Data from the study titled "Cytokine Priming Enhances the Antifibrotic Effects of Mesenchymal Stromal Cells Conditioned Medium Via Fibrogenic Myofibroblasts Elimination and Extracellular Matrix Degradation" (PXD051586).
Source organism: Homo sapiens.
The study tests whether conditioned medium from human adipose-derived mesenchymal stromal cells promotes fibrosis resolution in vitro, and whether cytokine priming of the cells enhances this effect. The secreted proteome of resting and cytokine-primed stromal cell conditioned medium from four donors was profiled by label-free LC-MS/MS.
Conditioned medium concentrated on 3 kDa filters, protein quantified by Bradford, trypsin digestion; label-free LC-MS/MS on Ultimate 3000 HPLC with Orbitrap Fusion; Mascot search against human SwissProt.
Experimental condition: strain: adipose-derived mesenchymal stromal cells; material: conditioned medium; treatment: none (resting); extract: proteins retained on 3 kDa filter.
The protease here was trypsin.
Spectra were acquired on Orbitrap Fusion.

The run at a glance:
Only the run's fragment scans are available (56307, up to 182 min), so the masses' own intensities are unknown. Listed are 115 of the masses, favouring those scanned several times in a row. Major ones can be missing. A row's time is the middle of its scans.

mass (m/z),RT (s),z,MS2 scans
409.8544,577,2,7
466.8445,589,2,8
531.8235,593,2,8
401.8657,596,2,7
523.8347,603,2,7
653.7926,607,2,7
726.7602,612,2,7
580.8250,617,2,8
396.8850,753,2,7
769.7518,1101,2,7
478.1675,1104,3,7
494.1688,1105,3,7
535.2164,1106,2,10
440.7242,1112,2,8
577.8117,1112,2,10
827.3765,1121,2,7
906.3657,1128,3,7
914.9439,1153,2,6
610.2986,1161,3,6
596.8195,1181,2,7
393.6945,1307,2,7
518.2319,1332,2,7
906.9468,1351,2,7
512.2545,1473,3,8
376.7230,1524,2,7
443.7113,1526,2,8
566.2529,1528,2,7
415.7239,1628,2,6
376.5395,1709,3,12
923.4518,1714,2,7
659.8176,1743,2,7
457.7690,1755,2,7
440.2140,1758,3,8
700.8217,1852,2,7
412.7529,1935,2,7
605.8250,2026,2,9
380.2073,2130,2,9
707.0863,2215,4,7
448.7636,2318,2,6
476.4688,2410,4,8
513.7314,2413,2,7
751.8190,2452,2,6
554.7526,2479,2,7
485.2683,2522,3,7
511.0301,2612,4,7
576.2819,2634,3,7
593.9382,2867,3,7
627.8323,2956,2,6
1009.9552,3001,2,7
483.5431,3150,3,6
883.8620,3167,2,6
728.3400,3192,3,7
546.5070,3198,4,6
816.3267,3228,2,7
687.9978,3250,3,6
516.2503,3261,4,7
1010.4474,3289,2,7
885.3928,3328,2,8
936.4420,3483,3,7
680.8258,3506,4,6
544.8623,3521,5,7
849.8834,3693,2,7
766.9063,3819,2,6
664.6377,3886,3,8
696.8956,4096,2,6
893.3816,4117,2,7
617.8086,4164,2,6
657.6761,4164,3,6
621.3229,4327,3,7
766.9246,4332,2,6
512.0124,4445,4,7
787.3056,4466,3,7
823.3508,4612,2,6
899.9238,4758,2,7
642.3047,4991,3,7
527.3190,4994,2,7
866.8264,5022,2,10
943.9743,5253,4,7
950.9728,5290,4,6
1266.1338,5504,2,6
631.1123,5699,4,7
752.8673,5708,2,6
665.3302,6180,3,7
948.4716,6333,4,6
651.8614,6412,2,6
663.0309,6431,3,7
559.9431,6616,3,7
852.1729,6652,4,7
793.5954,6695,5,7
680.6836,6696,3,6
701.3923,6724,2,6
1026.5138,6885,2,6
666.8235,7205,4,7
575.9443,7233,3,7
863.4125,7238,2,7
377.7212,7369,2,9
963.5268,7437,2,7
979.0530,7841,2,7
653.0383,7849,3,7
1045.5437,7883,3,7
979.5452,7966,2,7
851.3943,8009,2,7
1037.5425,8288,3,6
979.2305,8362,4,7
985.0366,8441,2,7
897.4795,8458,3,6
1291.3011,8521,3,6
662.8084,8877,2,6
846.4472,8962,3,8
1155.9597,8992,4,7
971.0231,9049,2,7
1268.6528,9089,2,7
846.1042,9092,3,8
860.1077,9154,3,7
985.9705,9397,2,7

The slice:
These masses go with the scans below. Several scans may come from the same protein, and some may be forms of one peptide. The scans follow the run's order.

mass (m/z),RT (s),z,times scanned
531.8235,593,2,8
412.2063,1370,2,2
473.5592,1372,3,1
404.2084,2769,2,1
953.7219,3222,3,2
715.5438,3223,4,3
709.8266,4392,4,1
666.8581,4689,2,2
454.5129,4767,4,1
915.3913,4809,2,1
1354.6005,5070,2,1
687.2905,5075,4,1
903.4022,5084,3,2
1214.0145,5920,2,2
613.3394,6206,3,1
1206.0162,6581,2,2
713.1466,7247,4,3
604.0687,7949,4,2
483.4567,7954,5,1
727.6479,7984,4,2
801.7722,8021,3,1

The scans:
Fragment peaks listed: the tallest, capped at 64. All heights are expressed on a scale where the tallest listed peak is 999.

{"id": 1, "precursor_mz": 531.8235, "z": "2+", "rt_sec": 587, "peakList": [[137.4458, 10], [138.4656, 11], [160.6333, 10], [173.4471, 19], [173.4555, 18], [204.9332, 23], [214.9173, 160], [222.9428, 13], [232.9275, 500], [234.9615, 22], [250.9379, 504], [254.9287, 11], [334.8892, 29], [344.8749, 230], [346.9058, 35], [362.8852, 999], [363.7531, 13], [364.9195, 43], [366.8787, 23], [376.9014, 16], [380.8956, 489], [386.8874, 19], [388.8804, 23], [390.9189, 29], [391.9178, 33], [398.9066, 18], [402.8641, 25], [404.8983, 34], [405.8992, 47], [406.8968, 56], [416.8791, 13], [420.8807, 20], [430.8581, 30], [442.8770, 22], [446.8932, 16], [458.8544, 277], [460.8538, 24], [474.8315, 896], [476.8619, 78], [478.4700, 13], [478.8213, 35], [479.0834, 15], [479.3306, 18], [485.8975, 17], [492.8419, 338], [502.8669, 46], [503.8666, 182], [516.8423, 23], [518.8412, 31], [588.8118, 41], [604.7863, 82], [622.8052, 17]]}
Best match: unassigned

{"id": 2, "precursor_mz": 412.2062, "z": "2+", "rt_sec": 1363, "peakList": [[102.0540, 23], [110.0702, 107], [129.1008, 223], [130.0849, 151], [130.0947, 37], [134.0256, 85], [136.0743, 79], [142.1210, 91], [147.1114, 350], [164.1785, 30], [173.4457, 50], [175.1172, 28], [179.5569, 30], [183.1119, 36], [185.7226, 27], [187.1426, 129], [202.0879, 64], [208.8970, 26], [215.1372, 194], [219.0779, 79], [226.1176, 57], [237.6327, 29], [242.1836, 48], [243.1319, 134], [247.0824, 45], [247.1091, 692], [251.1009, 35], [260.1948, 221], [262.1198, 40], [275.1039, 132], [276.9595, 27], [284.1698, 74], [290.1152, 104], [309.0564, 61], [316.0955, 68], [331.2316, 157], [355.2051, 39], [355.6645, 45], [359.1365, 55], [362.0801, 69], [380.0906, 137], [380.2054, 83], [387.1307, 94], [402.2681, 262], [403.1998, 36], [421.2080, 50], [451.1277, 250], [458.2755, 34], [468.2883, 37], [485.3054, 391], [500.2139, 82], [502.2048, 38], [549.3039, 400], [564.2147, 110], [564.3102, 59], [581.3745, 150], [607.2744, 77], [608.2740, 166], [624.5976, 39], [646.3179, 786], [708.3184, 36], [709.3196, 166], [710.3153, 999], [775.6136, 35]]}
Best match: LC(+58.01)M(+15.99)AALK (secure)
Interpreted peaks:
| m/z | ion |
|---|---|
| 710.3153 | y6 |
| 646.3179 | y6-CH4SO |
| 247.1091 | a2 |
| 549.3039 | y5 |
| 485.3054 | y5-CH4SO |
| 147.1114 | y1 |
| 402.2681 | y4 |
| 451.1277 | int. C(+58.01)M(+15.99)AA |
| 129.1008 | y1-H2O |
| 260.1948 | y2 |
| 331.2316 | y3 |
| 130.0849 | y1-NH3 |
| 380.0906 | int. C(+58.01)M(+15.99)A |
| 275.1039 | b2 |
| 564.2147 | b5 |
| 290.1152 | int. M(+15.99)AA |
| 380.2054 | p-CH4SO++ |
| 500.2139 | b5-CH4SO |
| 219.0779 | int. M(+15.99)A |
| 309.0564 | int. C(+58.01)M(+15.99) |
| 242.1836 | y2-H2O |
| 355.6645 | y6++ |
| 403.1998 | p-H2O++ |

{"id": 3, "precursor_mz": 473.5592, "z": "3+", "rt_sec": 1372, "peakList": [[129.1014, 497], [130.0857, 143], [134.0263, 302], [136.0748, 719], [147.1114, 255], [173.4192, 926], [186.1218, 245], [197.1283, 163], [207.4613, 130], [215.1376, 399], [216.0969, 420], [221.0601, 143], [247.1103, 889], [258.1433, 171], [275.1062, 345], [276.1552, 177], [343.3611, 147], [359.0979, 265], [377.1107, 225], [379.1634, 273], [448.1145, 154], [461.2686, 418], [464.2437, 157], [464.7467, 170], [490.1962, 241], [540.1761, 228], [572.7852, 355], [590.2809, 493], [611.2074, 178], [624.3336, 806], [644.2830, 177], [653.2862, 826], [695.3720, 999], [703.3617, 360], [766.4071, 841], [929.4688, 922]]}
Best match: IC(+58.01)SQYAAYGKEK (secure)
Interpreted peaks:
| m/z | ion |
|---|---|
| 695.3720 | y6 |
| 929.4688 | y8 |
| 247.1103 | a2 |
| 766.4071 | y7 |
| 653.2862 | y11++ |
| 624.3336 | y5 |
| 136.0748 | Y immonium |
| 129.1014 | y1-H2O |
| 216.0969 | int. SQ |
| 461.2686 | y4 |
| 572.7852 | y10++ |
| 275.1062 | b2 |
| 379.1634 | int. SQY |
| 147.1114 | y1 |
| 186.1218 | int. GK |
| 490.1962 | b4 |
| 540.1761 | int. C(+58.01)SQY |
| 377.1107 | int. C(+58.01)SQ |
| 276.1552 | y2 |
| 644.2830 | y11-H2O++ |
| 258.1433 | y2-H2O |
| 130.0857 | y1-NH3 |

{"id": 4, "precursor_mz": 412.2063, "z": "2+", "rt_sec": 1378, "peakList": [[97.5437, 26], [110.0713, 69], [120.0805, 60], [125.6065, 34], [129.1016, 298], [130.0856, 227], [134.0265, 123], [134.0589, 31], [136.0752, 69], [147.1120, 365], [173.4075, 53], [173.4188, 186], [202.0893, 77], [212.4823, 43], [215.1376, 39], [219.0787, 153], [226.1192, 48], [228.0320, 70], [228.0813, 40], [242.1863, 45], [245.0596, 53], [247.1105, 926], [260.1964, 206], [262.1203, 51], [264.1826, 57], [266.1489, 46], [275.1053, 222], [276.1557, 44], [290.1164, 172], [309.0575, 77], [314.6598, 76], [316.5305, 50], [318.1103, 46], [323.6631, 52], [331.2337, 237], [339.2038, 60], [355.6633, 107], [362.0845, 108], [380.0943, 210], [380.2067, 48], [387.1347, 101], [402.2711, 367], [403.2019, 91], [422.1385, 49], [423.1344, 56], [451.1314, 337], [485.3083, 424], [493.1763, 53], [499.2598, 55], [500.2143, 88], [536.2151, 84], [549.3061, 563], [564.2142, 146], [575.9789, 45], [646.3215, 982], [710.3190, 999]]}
The same precursor as scan 2 and at about the same time. The peaks in common include scan 2's b5, y1, y2, y3, y4, y5, y6 and y6++.
Best match: LC(+58.01)M(+15.99)AALK (secure)
Interpreted peaks:
| m/z | ion |
|---|---|
| 710.3190 | y6 |
| 646.3215 | y6-CH4SO |
| 247.1105 | a2 |
| 549.3061 | y5 |
| 485.3083 | y5-CH4SO |
| 402.2711 | y4 |
| 147.1120 | y1 |
| 451.1314 | int. C(+58.01)M(+15.99)AA |
| 129.1016 | y1-H2O |
| 331.2337 | y3 |
| 130.0856 | y1-NH3 |
| 275.1053 | b2 |
| 380.0943 | int. C(+58.01)M(+15.99)A |
| 260.1964 | y2 |
| 290.1164 | int. M(+15.99)AA |
| 219.0787 | int. M(+15.99)A |
| 564.2142 | b5 |
| 355.6633 | y6++ |
| 403.2019 | p-H2O++ |
| 500.2143 | b5-CH4SO |
| 536.2151 | a5 |
| 309.0575 | int. C(+58.01)M(+15.99) |
| 493.1763 | b4 |
| 323.6631 | y6-CH4SO++ |
| 422.1385 | b3 |
| 380.2067 | p-CH4SO++ |
| 242.1863 | y2-H2O |

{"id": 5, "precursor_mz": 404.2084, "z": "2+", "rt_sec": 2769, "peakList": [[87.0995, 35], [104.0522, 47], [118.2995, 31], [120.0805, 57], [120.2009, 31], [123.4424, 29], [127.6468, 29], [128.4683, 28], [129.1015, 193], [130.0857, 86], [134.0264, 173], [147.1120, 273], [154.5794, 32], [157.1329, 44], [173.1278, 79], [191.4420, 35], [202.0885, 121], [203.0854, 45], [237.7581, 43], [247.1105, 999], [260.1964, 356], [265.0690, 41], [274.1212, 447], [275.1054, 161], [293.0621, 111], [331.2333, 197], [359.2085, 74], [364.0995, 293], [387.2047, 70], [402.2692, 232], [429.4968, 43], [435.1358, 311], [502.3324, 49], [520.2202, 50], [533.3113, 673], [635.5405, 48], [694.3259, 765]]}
Against scan 2, the neutral mass is about 16.00 Da lighter. Recurring here: scan 2's b2, y1, y2, y3 and y4. Moved by the same mass: that scan's y5 to 533.3113, y6 to 694.3259.
Best match: LC(+58.01)MAALK (secure)
Interpreted peaks:
| m/z | ion |
|---|---|
| 247.1105 | a2 |
| 694.3259 | y6 |
| 533.3113 | y5 |
| 274.1212 | int. MAA |
| 260.1964 | y2 |
| 435.1358 | int. C(+58.01)MAA |
| 364.0995 | int. C(+58.01)MA |
| 147.1120 | y1 |
| 402.2692 | y4 |
| 331.2333 | y3 |
| 129.1015 | y1-H2O |
| 275.1054 | b2 |
| 293.0621 | int. C(+58.01)M |
| 130.0857 | y1-NH3 |
| 387.2047 | int. MAAL |
| 104.0522 | M immonium |
| 203.0854 | int. MA |
| 265.0690 | int. C(+58.01)M-CO |

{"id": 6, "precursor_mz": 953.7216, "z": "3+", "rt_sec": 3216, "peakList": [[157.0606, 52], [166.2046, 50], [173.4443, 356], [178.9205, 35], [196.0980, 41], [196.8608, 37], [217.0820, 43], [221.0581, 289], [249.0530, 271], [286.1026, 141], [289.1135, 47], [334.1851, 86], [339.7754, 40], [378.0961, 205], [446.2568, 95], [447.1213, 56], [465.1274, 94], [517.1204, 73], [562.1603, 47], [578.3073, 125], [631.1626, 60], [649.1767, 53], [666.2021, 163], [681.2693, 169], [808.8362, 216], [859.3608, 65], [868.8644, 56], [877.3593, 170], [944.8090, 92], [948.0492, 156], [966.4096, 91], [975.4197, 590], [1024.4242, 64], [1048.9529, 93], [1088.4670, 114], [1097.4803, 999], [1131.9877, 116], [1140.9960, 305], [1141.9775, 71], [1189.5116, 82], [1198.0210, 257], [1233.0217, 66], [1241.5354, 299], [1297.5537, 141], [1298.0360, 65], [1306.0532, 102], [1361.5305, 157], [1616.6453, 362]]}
Best match: SC(+58.01)ESNSPFPVHPGTPEC(+58.01)C(+58.01)THEGLEK (probable)
Interpreted peaks:
| m/z | ion |
|---|---|
| 1097.4803 | y19++ |
| 975.4197 | y17++ |
| 1616.6453 | y14 |
| 1140.9960 | y20++ |
| 1241.5354 | y22++ |
| 221.0581 | a2 |
| 249.0530 | b2 |
| 1198.0210 | y21++ |
| 808.8362 | y14++ |
| 378.0961 | b3 |
| 877.3593 | y15++ |
| 681.2693 | y11++ |
| 666.2021 | b6 |
| 1361.5305 | y11 |
| 948.0492 | p-NH3+++ |
| 578.3073 | int. PFPVH |
| 1131.9877 | y20-H2O++ |
| 1088.4670 | y19-H2O++ |
| 1306.0532 | y23++ |
| 446.2568 | y4 |
| 465.1274 | b4 |
| 1048.9529 | y18++ |
| 966.4096 | y17-H2O++ |
| 334.1851 | int. PVH |
| 1189.5116 | y21-NH3++ |
| 1233.0217 | y22-NH3++ |
| 447.1213 | b4-H2O |
| 649.1767 | b6-NH3 |
| 289.1135 | int. SNS |
| 217.0820 | int. ES |

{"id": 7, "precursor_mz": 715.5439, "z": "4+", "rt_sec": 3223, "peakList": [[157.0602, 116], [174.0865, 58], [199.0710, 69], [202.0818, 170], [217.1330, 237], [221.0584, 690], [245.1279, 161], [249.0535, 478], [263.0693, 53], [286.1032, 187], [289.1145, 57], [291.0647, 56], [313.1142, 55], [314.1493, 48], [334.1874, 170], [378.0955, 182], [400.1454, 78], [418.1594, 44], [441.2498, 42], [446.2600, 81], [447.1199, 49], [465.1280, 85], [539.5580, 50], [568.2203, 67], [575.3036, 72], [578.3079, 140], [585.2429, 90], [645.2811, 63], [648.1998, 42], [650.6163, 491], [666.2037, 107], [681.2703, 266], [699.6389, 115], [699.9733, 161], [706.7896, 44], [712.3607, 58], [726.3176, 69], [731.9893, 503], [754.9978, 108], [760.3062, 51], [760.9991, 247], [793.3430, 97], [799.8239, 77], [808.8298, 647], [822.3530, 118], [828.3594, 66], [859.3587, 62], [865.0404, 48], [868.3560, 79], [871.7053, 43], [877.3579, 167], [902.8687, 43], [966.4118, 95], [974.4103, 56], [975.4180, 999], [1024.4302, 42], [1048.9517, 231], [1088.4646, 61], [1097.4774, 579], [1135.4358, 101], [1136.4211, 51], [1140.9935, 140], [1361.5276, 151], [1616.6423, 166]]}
Same neutral mass as scan 6, at another charge and at about the same time. Shared peaks include scan 6's y11++, y14, y14++, y15++, y17++, y18++, y19++ and y20++.
Best match: SC(+58.01)ESNSPFPVHPGTPEC(+58.01)C(+58.01)THEGLEK (secure)
Interpreted peaks:
| m/z | ion |
|---|---|
| 975.4180 | y17++ |
| 221.0584 | a2 |
| 808.8298 | y14++ |
| 1097.4774 | y19++ |
| 731.9893 | y19+++ |
| 650.6163 | y17+++ |
| 249.0535 | b2 |
| 681.2703 | y11++ |
| 760.9991 | y20+++ |
| 217.1330 | int. PF-CO |
| 1048.9517 | y18++ |
| 378.0955 | b3 |
| 202.0818 | int. SN |
| 334.1874 | int. PVH |
| 877.3579 | y15++ |
| 1616.6423 | y14 |
| 699.9733 | y18+++ 13C |
| 245.1279 | int. PF |
| 1361.5276 | y11 |
| 1140.9935 | y20++ |
| 578.3079 | int. PFPVH |
| 699.6389 | y18+++ |
| 666.2037 | b6 |
| 1135.4358 | y9 |
| 966.4118 | y17-H2O++ |
| 585.2429 | y15+++ |
| 465.1280 | b4 |
| 446.2600 | y4 |
| 868.3560 | y15-H2O++ |
| 799.8239 | y14-H2O++ |
| 575.3036 | y5 |
| 568.2203 | y9++ |
| 1088.4646 | y19-H2O++ |
| 174.0865 | int. SN-CO |
| 712.3607 | y6 |
| 289.1145 | int. SNS |
| 291.0647 | int. C(+58.01)E |
| 263.0693 | int. C(+58.01)T |
| 760.3062 | y13++ |
| 539.5580 | y14+++ |
| 447.1199 | b4-H2O |
| 441.2498 | int. PFPV |

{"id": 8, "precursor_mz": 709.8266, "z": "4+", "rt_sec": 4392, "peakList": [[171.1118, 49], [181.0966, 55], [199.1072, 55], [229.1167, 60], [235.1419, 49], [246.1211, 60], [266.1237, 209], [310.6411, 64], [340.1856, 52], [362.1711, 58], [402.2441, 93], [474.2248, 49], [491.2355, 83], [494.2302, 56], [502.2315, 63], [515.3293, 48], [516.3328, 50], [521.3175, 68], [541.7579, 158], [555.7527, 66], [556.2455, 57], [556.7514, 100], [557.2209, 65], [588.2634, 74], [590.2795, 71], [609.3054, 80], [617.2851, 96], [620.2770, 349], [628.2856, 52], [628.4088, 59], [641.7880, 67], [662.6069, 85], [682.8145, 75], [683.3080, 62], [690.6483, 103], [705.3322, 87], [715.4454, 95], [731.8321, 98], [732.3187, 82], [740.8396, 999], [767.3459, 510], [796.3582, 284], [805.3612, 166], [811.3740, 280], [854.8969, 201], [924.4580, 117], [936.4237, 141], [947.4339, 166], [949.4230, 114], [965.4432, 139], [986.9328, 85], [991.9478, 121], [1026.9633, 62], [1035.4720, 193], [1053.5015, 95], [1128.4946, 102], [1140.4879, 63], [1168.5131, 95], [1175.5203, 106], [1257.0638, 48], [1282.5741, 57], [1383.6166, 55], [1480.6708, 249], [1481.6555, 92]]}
Best match: HQPQEFPTYVEPTNDEIC(+58.01)EAFRK (secure)
Interpreted peaks:
| m/z | ion |
|---|---|
| 740.8396 | y12++ |
| 767.3459 | b6 |
| 620.2770 | b5 |
| 796.3582 | y13-H2O++ |
| 811.3740 | y6 |
| 1480.6708 | y12 |
| 266.1237 | b2 |
| 854.8969 | y14++ |
| 1035.4720 | y17++ |
| 947.4339 | b8-H2O |
| 805.3612 | y13++ |
| 936.4237 | y15++ |
| 965.4432 | b8 |
| 924.4580 | y7 |
| 690.6483 | y17+++ |
| 731.8321 | y12-H2O++ |
| 1053.5015 | y8 |
| 491.2355 | b4 |
| 732.3187 | y12-NH3++ |
| 590.2795 | int. PTYVE |
| 521.3175 | y4 |
| 641.7880 | y10++ |
| 555.7527 | b9-H2O++ |
| 557.2209 | int. PTNDE |
| 310.6411 | b5++ |
| 502.2315 | int. PQEF |
| 1026.9633 | y17-NH3++ |
| 683.3080 | y11-H2O++ |
| 246.1211 | b4++ |
| 229.1167 | int. VE |
| 362.1711 | int. PTY |
| 556.2455 | b9-NH3++ |
| 1282.5741 | y10 |
| 494.2302 | y12+++ |
| 1383.6166 | y11 |
| 199.1072 | int. PT |
| 181.0966 | int. PT-H2O |
| 171.1118 | int. PT-CO |
| 474.2248 | b8-H2O++ |

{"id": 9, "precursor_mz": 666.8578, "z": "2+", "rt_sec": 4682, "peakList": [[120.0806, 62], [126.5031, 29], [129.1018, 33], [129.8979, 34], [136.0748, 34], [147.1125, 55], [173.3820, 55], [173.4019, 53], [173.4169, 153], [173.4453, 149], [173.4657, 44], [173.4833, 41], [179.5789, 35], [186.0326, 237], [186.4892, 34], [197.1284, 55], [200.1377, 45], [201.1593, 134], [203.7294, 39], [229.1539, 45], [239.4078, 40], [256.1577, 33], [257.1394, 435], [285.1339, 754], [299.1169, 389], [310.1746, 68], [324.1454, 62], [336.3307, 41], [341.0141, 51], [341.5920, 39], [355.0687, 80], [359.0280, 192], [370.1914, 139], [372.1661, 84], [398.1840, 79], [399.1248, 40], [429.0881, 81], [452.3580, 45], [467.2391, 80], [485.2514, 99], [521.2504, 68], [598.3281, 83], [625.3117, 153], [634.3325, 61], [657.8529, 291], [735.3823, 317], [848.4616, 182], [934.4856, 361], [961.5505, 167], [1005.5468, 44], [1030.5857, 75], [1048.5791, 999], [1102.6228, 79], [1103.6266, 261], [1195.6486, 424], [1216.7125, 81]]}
Best match: HFSLLTIMTNR (secure)
Interpreted peaks:
| m/z | ion |
|---|---|
| 1048.5791 | y9 |
| 285.1339 | b2 |
| 257.1394 | a2 |
| 1195.6486 | y10 |
| 735.3823 | y6 |
| 657.8529 | p-H2O++ |
| 848.4616 | y7 |
| 961.5505 | y8 |
| 485.2514 | b4 |
| 372.1661 | b3 |
| 598.3281 | b5 |
| 467.2391 | b4-H2O |
| 521.2504 | y4 |
| 120.0806 | F immonium |
| 634.3325 | y5 |

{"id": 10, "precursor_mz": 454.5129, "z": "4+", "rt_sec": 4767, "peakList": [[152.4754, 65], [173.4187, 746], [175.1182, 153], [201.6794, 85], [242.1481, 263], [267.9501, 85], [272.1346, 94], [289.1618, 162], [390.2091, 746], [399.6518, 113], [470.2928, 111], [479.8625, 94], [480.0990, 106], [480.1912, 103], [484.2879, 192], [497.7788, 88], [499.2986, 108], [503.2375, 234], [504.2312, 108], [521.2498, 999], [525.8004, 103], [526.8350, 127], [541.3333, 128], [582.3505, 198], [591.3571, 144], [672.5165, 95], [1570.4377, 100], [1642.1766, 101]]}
Best match: LQLKHFSLLTIMTNR (secure)
Interpreted peaks:
| m/z | ion |
|---|---|
| 521.2498 | y4 |
| 390.2091 | y3 |
| 242.1481 | b2 |
| 503.2375 | y4-H2O |
| 582.3505 | b10-H2O++ |
| 484.2879 | b8++ |
| 289.1618 | y2 |
| 175.1182 | y1 |
| 591.3571 | b10++ |
| 504.2312 | y4-NH3 |
| 272.1346 | y2-NH3 |

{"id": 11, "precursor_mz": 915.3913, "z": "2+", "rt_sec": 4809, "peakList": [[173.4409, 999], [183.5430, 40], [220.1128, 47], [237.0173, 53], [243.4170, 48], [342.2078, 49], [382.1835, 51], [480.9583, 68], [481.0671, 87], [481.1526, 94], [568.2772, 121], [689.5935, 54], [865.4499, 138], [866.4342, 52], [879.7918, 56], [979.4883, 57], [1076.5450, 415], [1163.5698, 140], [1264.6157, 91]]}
Best match: VGSC(+58.01)C(+58.01)TSPNPTVC(+58.01)FLK (probable)
Interpreted peaks:
| m/z | ion |
|---|---|
| 1076.5450 | y9 |
| 1163.5698 | y10 |
| 865.4499 | y7 |
| 568.2772 | y4 |
| 1264.6157 | y11 |
| 979.4883 | y8 |

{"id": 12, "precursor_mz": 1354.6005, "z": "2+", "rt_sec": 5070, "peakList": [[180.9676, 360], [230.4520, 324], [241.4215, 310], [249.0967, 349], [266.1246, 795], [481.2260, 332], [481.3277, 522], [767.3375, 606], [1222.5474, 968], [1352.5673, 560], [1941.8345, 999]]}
Compared with scan 8, the neutral mass is about 128.09 Da lighter. Recurring here: that scan's b2 and b6. Shifted by that mass: scan 8's y12 to 1352.5673 (y11 here).
Best match: HQPQEFPTYVEPTNDEIC(+58.01)EAFR (uncertain)
Interpreted peaks:
| m/z | ion |
|---|---|
| 1941.8345 | y16 |
| 266.1246 | b2 |
| 767.3375 | b6 |
| 1352.5673 | y11 |
| 249.0967 | b2-NH3 |

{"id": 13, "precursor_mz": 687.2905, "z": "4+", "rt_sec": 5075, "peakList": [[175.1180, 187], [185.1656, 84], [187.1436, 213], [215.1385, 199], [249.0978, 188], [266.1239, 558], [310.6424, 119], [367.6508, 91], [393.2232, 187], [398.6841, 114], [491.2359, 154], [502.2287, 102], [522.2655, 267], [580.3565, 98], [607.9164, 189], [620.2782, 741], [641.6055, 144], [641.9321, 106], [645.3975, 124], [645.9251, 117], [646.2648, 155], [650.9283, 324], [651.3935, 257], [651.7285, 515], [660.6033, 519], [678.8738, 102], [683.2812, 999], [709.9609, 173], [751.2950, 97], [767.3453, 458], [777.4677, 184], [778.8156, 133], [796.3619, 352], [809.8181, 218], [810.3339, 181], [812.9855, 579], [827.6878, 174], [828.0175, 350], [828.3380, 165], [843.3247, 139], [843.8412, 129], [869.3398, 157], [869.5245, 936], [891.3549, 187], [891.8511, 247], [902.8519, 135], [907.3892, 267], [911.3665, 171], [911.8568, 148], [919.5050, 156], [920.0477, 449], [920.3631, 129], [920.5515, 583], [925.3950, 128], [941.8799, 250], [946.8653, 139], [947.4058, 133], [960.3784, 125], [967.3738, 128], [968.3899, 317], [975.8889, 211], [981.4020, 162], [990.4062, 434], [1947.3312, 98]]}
Against scan 8, the neutral mass is about 90.14 Da lighter. Recurring here: scan 8's b2, b4, b5, b5++ and b6. Moved by the same mass, divided by the ion's charge: that scan's y14++ to 809.8181 (y13++ here), y15++ to 891.3549 (y14++ here), y17++ to 990.4062 (y16++ here).
Best match: HQPQEFPTYVEPTNDEIC(+58.01)EAFR with a calcium ion in place of two protons (+37.947 Da) (unlocalised) (probable)
Interpreted peaks:
| m/z | ion |
|---|---|
| 683.2812 | y5 |
| 620.2782 | b5 |
| 266.1239 | b2 |
| 767.3453 | b6 |
| 990.4062 | y16++ |
| 796.3619 | y6 |
| 522.2655 | y4 |
| 907.3892 | y7-H2O |
| 941.8799 | y15++ |
| 891.8511 | y14++ 13C |
| 809.8181 | y13++ |
| 975.8889 | b16++ |
| 249.0978 | b2-NH3 |
| 175.1180 | y1 |
| 393.2232 | y3 |
| 891.3549 | y14++ |
| 911.3665 | b15++ |
| 981.4020 | y16-H2O++ |
| 491.2359 | b4 |
| 902.8519 | b15-NH3++ |
| 925.3950 | y7 |
| 967.3738 | b16-NH3++ |
| 310.6424 | b5++ |
| 398.6841 | y6++ |
| 502.2287 | int. PQEF |

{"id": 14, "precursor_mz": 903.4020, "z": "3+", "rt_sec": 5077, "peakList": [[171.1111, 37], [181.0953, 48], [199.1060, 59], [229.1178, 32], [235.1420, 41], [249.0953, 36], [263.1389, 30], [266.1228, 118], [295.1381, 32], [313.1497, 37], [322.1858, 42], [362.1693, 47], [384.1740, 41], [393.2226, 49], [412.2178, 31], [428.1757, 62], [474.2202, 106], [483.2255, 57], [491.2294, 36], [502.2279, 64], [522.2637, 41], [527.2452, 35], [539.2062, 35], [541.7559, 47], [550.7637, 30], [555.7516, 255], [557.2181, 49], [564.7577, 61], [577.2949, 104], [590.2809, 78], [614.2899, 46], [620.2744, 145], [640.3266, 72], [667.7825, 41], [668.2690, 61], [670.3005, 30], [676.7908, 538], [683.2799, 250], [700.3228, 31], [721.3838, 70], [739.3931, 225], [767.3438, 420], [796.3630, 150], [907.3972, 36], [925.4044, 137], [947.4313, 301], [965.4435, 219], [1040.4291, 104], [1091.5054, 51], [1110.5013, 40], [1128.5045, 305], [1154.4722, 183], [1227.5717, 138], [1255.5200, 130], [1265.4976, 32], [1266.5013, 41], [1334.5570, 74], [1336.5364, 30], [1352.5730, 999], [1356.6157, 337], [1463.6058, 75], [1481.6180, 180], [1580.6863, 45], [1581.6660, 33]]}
Relative to scan 13, this peptide measures about 37.95 Da lighter. Shared peaks include that scan's b4, b5, b6, y3, y4, y5, y6 and y7.
Best match: HQPQEFPTYVEPTNDEIC(+58.01)EAFR (secure)
Interpreted peaks:
| m/z | ion |
|---|---|
| 1352.5730 | y11 |
| 676.7908 | y11++ |
| 767.3438 | b6 |
| 1356.6157 | b11 |
| 1128.5045 | b9 |
| 947.4313 | b8-H2O |
| 555.7516 | b9-H2O++ |
| 683.2799 | y5 |
| 965.4435 | b8 |
| 1154.4722 | y9 |
| 1481.6180 | y12 |
| 796.3630 | y6 |
| 620.2744 | b5 |
| 1227.5717 | b10 |
| 925.4044 | y7 |
| 1255.5200 | y10 |
| 266.1228 | b2 |
| 474.2202 | b8-H2O++ |
| 1040.4291 | y8 |
| 590.2809 | int. PTYVE |
| 1463.6058 | y12-H2O |
| 1334.5570 | y11-H2O |
| 502.2279 | int. PQEF |
| 428.1757 | int. PTND |
| 564.7577 | b9++ |
| 199.1060 | int. PT |
| 483.2255 | b8++ |
| 393.2226 | y3 |
| 557.2181 | int. PTNDE |
| 181.0953 | int. PT-H2O |
| 362.1693 | int. PTY |
| 614.2899 | b10++ |
| 1580.6863 | y13 |
| 322.1858 | y2 |
| 667.7825 | y11-H2O++ |
| 235.1420 | int. YV-CO |
| 384.1740 | b6++ |
| 522.2637 | y4 |
| 1110.5013 | b9-H2O |
| 171.1111 | int. PT-CO |
| 313.1497 | int. PTN |
| 491.2294 | b4 |
| 907.3972 | y7-H2O |
| 249.0953 | b2-NH3 |
| 229.1178 | int. VE |
| 295.1381 | int. PTN-H2O |
| 700.3228 | int. PQEFPT |
| 263.1389 | int. YV |
| 670.3005 | b11-NH3++ |

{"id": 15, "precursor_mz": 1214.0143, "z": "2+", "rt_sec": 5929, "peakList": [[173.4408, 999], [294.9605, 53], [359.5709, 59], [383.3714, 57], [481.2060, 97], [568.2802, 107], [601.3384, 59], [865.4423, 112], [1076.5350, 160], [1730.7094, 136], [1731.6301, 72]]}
Relative to scan 11, the neutral mass is about 597.25 Da heavier. The peaks in common include scan 11's y4, y7 and y9.
Best match: SYLSM(+15.99)VGSC(+58.01)C(+58.01)TSPNPTVC(+58.01)FLK (uncertain)
Interpreted peaks:
| m/z | ion |
|---|---|
| 1076.5350 | y9 |
| 1730.7094 | y15 |
| 865.4423 | y7 |
| 568.2802 | y4 |

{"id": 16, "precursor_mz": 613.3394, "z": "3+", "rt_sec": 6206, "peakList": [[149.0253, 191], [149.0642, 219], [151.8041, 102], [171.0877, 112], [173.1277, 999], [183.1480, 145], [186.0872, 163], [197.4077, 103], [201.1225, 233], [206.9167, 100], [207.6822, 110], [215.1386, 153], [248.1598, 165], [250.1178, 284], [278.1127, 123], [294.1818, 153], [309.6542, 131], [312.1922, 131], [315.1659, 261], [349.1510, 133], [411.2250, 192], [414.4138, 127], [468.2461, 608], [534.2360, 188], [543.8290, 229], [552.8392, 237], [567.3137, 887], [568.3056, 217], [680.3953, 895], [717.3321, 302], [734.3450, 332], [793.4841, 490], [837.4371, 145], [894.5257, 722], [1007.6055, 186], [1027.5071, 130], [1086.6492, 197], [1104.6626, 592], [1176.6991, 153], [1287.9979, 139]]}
Best match: SINYGQAPLTLLVGYTK (secure)
Interpreted peaks:
| m/z | ion |
|---|---|
| 173.1277 | a2 |
| 680.3953 | y6 |
| 567.3137 | y5 |
| 894.5257 | y8 |
| 468.2461 | y4 |
| 1104.6626 | y10 |
| 793.4841 | y7 |
| 734.3450 | b7 |
| 250.1178 | int. NY-CO |
| 315.1659 | b3 |
| 552.8392 | y10++ |
| 201.1225 | b2 |
| 543.8290 | y10-H2O++ |
| 1086.6492 | y10-H2O |
| 411.2250 | y3 |
| 1007.6055 | y9 |
| 248.1598 | y2 |
| 186.0872 | int. GQ |
| 215.1386 | int. LT |
| 294.1818 | int. PLT-H2O |
| 349.1510 | int. YGQ |
| 312.1922 | int. PLT |
| 1027.5071 | b10-H2O |
| 278.1127 | int. NY |

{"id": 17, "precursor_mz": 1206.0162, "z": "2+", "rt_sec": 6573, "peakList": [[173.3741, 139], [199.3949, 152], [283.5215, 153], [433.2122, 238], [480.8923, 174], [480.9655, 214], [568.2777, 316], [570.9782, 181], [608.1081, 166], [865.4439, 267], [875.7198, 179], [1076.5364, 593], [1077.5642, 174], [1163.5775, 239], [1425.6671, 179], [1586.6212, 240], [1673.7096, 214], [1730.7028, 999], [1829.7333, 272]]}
Against scan 11, this peptide measures about 581.25 Da heavier. Recurring here: that scan's y4, y7, y9 and y10.
Best match: SYLSMVGSC(+58.01)C(+58.01)TSPNPTVC(+58.01)FLK (probable)
Interpreted peaks:
| m/z | ion |
|---|---|
| 1730.7028 | y15 |
| 1076.5364 | y9 |
| 568.2777 | y4 |
| 865.4439 | y7 |
| 1163.5775 | y10 |
| 433.2122 | b4-H2O |
| 1673.7096 | y14 |

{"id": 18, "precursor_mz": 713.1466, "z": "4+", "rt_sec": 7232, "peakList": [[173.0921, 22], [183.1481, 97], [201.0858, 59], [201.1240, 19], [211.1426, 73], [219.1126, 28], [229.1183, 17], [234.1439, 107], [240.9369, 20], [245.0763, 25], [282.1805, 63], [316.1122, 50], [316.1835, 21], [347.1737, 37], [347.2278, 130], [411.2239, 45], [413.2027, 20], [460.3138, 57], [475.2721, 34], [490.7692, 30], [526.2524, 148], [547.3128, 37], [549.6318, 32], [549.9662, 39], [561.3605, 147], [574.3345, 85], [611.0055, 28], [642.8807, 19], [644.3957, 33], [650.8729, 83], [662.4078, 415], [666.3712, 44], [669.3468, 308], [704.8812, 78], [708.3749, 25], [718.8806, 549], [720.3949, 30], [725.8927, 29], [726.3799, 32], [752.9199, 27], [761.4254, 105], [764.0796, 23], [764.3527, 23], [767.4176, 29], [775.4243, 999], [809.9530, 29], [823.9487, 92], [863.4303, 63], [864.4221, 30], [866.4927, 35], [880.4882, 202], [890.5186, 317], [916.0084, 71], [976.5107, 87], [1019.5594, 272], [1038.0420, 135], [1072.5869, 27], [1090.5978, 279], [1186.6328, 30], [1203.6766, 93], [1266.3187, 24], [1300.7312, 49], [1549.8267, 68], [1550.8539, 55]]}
Best match: FAQKVPTAHLEDVLPLAEDITTILSK (secure)
Interpreted peaks:
| m/z | ion |
|---|---|
| 775.4243 | b14++ |
| 718.8806 | b13++ |
| 662.4078 | y6 |
| 890.5186 | y8 |
| 669.3468 | b12++ |
| 1090.5978 | y10 |
| 1019.5594 | y9 |
| 880.4882 | b16++ |
| 526.2524 | int. PLAED |
| 561.3605 | y5 |
| 1038.0420 | b19++ |
| 347.2278 | y3 |
| 234.1439 | y2 |
| 183.1481 | int. LP-CO |
| 1203.6766 | y11 |
| 823.9487 | b15++ |
| 574.3345 | b5 |
| 650.8729 | y12++ |
| 211.1426 | int. LP |
| 916.0084 | b17++ |
| 1549.8267 | b14 |
| 282.1805 | int. PLA |
| 201.0858 | int. AE |
| 460.3138 | y4 |
| 316.1122 | int. AED |
| 1300.7312 | y12 |
| 411.2239 | int. PLAE |
| 549.9662 | b15+++ 13C |
| 347.1737 | b3 |
| 547.3128 | b10++ |
| 475.2721 | b4 |
| 644.3957 | y6-H2O |
| 549.6318 | b15+++ |
| 490.7692 | b9++ |
| 1186.6328 | b22-H2O++ |
| 219.1126 | b2 |
| 611.0055 | b17+++ |
| 1072.5869 | y10-H2O |
| 245.0763 | int. ED |
| 173.0921 | int. TA |
| 201.1240 | int. LS |
| 229.1183 | int. DI |

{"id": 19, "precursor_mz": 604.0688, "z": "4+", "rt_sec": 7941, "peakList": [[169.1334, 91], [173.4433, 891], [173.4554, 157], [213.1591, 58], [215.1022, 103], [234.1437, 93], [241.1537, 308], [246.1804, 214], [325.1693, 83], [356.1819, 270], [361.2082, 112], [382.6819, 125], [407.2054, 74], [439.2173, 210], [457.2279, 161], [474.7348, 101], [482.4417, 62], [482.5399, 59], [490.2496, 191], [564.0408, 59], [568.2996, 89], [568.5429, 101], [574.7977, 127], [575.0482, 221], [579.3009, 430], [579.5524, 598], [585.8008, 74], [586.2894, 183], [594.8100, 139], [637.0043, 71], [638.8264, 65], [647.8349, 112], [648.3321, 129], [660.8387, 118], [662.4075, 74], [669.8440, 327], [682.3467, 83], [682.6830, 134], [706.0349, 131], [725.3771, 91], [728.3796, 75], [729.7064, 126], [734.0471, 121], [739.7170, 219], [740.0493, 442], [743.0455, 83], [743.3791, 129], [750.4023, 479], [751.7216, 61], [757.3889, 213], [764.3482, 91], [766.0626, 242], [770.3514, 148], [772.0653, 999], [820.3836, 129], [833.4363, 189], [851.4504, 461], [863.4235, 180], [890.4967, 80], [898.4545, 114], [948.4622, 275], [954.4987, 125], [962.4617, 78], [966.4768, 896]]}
Best match: VPTAHLEDVLPLAEDITTILSK with a calcium ion in place of two protons (+37.947 Da) (unlocalised) (uncertain)
Interpreted peaks:
| m/z | ion |
|---|---|
| 772.0653 | y21+++ |
| 579.5524 | y21++++ 13C |
| 740.0493 | y20+++ 13C |
| 579.3009 | y21++++ |
| 669.8440 | y12++ |
| 739.7170 | y20+++ |
| 833.4363 | y15++ |
| 863.4235 | b8 |
| 457.2279 | int. LEDV |
| 682.6830 | y18+++ 13C |
| 706.0349 | y19+++ |
| 954.4987 | y17++ |
| 660.8387 | y12-H2O++ |
| 234.1437 | y2 |
| 169.1334 | a2 |
| 682.3467 | y18+++ |
| 407.2054 | int. PTAH |
| 662.4075 | y6 |

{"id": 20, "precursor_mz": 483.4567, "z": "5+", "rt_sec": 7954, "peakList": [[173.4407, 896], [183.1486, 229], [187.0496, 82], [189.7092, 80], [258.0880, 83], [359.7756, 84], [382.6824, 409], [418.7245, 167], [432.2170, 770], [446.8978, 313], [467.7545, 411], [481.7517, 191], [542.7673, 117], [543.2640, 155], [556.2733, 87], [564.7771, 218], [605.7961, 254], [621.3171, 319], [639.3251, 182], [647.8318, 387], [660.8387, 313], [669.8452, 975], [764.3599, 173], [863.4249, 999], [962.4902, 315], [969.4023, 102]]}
Best match: VPTAHLEDVLPLAEDITTILSK, carrying a calcium ion in place of two protons (+37.947 Da) at an undetermined site (uncertain)
Interpreted peaks:
| m/z | ion |
|---|---|
| 863.4249 | b8 |
| 669.8452 | y12++ |
| 432.2170 | b8++ |
| 621.3171 | y11++ |
| 962.4902 | b9 |
| 660.8387 | y12-H2O++ |
| 564.7771 | y10++ |
| 481.7517 | b9++ |

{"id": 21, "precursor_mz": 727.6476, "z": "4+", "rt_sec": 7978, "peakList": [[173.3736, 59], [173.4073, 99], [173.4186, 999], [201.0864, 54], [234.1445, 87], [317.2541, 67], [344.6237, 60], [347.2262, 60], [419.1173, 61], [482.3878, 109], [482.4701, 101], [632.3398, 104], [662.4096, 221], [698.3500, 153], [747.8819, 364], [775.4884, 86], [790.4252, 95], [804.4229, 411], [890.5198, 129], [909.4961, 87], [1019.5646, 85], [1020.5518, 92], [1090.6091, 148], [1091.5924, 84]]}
Best match: FAQK(+58.01)VPTAHLEDVLPLAEDITTILSK (outside chance)
Interpreted peaks:
| m/z | ion |
|---|---|
| 804.4229 | b14++ |
| 747.8819 | b13++ |
| 662.4096 | y6 |
| 698.3500 | b12++ |
| 1090.6091 | y10 |
| 890.5198 | y8 |
| 632.3398 | b5 |
| 234.1445 | y2 |
| 909.4961 | b16++ |
| 775.4884 | y7 |
| 1019.5646 | y9 |
| 347.2262 | y3 |
| 201.0864 | int. AE |

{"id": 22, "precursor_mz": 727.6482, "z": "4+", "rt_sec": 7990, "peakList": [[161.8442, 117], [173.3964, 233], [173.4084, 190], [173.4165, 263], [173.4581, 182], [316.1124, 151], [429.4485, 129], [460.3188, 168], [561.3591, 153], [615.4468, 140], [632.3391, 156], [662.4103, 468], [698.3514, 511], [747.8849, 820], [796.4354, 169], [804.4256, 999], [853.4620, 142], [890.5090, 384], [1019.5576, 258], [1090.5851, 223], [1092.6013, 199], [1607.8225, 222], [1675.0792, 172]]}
Best match: FAQK(+58.01)VPTAHLEDVLPLAEDITTILSK (outside chance)
Interpreted peaks:
| m/z | ion |
|---|---|
| 804.4256 | b14++ |
| 747.8849 | b13++ |
| 698.3514 | b12++ |
| 662.4103 | y6 |
| 890.5090 | y8 |
| 1019.5576 | y9 |
| 1090.5851 | y10 |
| 1607.8225 | b14 |
| 460.3188 | y4 |
| 632.3391 | b5 |
| 561.3591 | y5 |
| 316.1124 | int. AED |

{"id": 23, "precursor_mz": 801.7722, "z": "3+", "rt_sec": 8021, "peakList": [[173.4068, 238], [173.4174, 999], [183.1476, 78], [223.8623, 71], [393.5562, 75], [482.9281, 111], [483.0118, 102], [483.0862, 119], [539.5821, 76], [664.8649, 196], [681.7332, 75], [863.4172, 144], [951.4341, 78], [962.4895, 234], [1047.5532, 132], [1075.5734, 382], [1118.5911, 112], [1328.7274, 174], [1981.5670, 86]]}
Best match: VPTAHLEDVLPLAEDITTILS(+27.99)K (outside chance); or VPTAHLEDVLPLAEDIT(+27.99)TILSK (outside chance); or VPTAHLEDVLPLAEDITT(+27.99)ILSK (outside chance)
Interpreted peaks (best match):
| m/z | ion |
|---|---|
| 1075.5734 | b10 |
| 962.4895 | b9 |
| 664.8649 | y12++ |
| 1328.7274 | y12 |
| 863.4172 | b8 |
| 1047.5532 | y9 |
| 1118.5911 | y10 |

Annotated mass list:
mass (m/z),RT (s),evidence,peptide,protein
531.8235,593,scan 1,no label,-
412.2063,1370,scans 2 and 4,LC(+58.01)M(+15.99)AALK,"GC of Bos taurus, a contaminant"
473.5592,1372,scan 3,IC(+58.01)SQYAAYGKEK,"GC of Bos taurus, a contaminant"
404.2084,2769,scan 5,LC(+58.01)MAALK,"GC of Bos taurus, a contaminant"
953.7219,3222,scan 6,SC(+58.01)ESNSPFPVHPGTPEC(+58.01)C(+58.01)THEGLEK,"GC of Bos taurus, a contaminant"
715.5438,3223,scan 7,SC(+58.01)ESNSPFPVHPGTPEC(+58.01)C(+58.01)THEGLEK,"GC of Bos taurus, a contaminant"
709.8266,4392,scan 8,HQPQEFPTYVEPTNDEIC(+58.01)EAFRK,"GC of Bos taurus, a contaminant"
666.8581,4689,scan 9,HFSLLTIMTNR,"GC of Bos taurus, a contaminant"
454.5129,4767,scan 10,LQLKHFSLLTIMTNR,"GC of Bos taurus, a contaminant"
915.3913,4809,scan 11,VGSC(+58.01)C(+58.01)TSPNPTVC(+58.01)FLK,"GC of Bos taurus, a contaminant"
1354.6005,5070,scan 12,HQPQEFPTYVEPTNDEIC(+58.01)EAFR (uncertain),"GC of Bos taurus, a contaminant, if the peptide is right"
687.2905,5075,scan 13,"HQPQEFPTYVEPTNDEIC(+58.01)EAFR and a calcium ion in place of two protons (+37.947 Da), position not fixed by the fragments","GC of Bos taurus, a contaminant"
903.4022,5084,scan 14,HQPQEFPTYVEPTNDEIC(+58.01)EAFR,"GC of Bos taurus, a contaminant"
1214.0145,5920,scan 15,SYLSM(+15.99)VGSC(+58.01)C(+58.01)TSPNPTVC(+58.01)FLK (uncertain),"GC of Bos taurus, a contaminant, if the peptide is right"
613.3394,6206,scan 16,SINYGQAPLTLLVGYTK,"GC of Bos taurus, a contaminant"
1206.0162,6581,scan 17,SYLSMVGSC(+58.01)C(+58.01)TSPNPTVC(+58.01)FLK,"GC of Bos taurus, a contaminant"
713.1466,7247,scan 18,FAQKVPTAHLEDVLPLAEDITTILSK,"GC of Bos taurus, a contaminant"
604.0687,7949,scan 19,VPTAHLEDVLPLAEDITTILSK with a calcium ion in place of two protons (+37.947 Da); the site is not settled (only a guess),"GC of Bos taurus, a contaminant, if the peptide is right"
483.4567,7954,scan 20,VPTAHLEDVLPLAEDITTILSK with a calcium ion in place of two protons (+37.947 Da); the site is not settled (only a guess),"GC of Bos taurus, a contaminant, if the peptide is right"
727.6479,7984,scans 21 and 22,FAQK(+58.01)VPTAHLEDVLPLAEDITTILSK (only a guess),"GC of Bos taurus, a contaminant, if the peptide is right"
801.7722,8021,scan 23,VPTAHLEDVLPLAEDITTILS(+27.99)K (only a guess),"GC of Bos taurus, a contaminant, if the peptide is right"

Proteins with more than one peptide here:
- Scans 2, 3, 4, 5, 6, 7, 8, 9, 10, 11, 13, 14, 16, 17 and 18: 11 peptides of Vitamin D-binding protein (GC, Q3MHN5, Bos taurus), a common contaminant. These scans cover residues 95-119, 121-150, 164-201, 204-230 and 239-264 of its 474 residues. Scans 12, 15, 19, 20, 21, 22 and 23 may belong here too.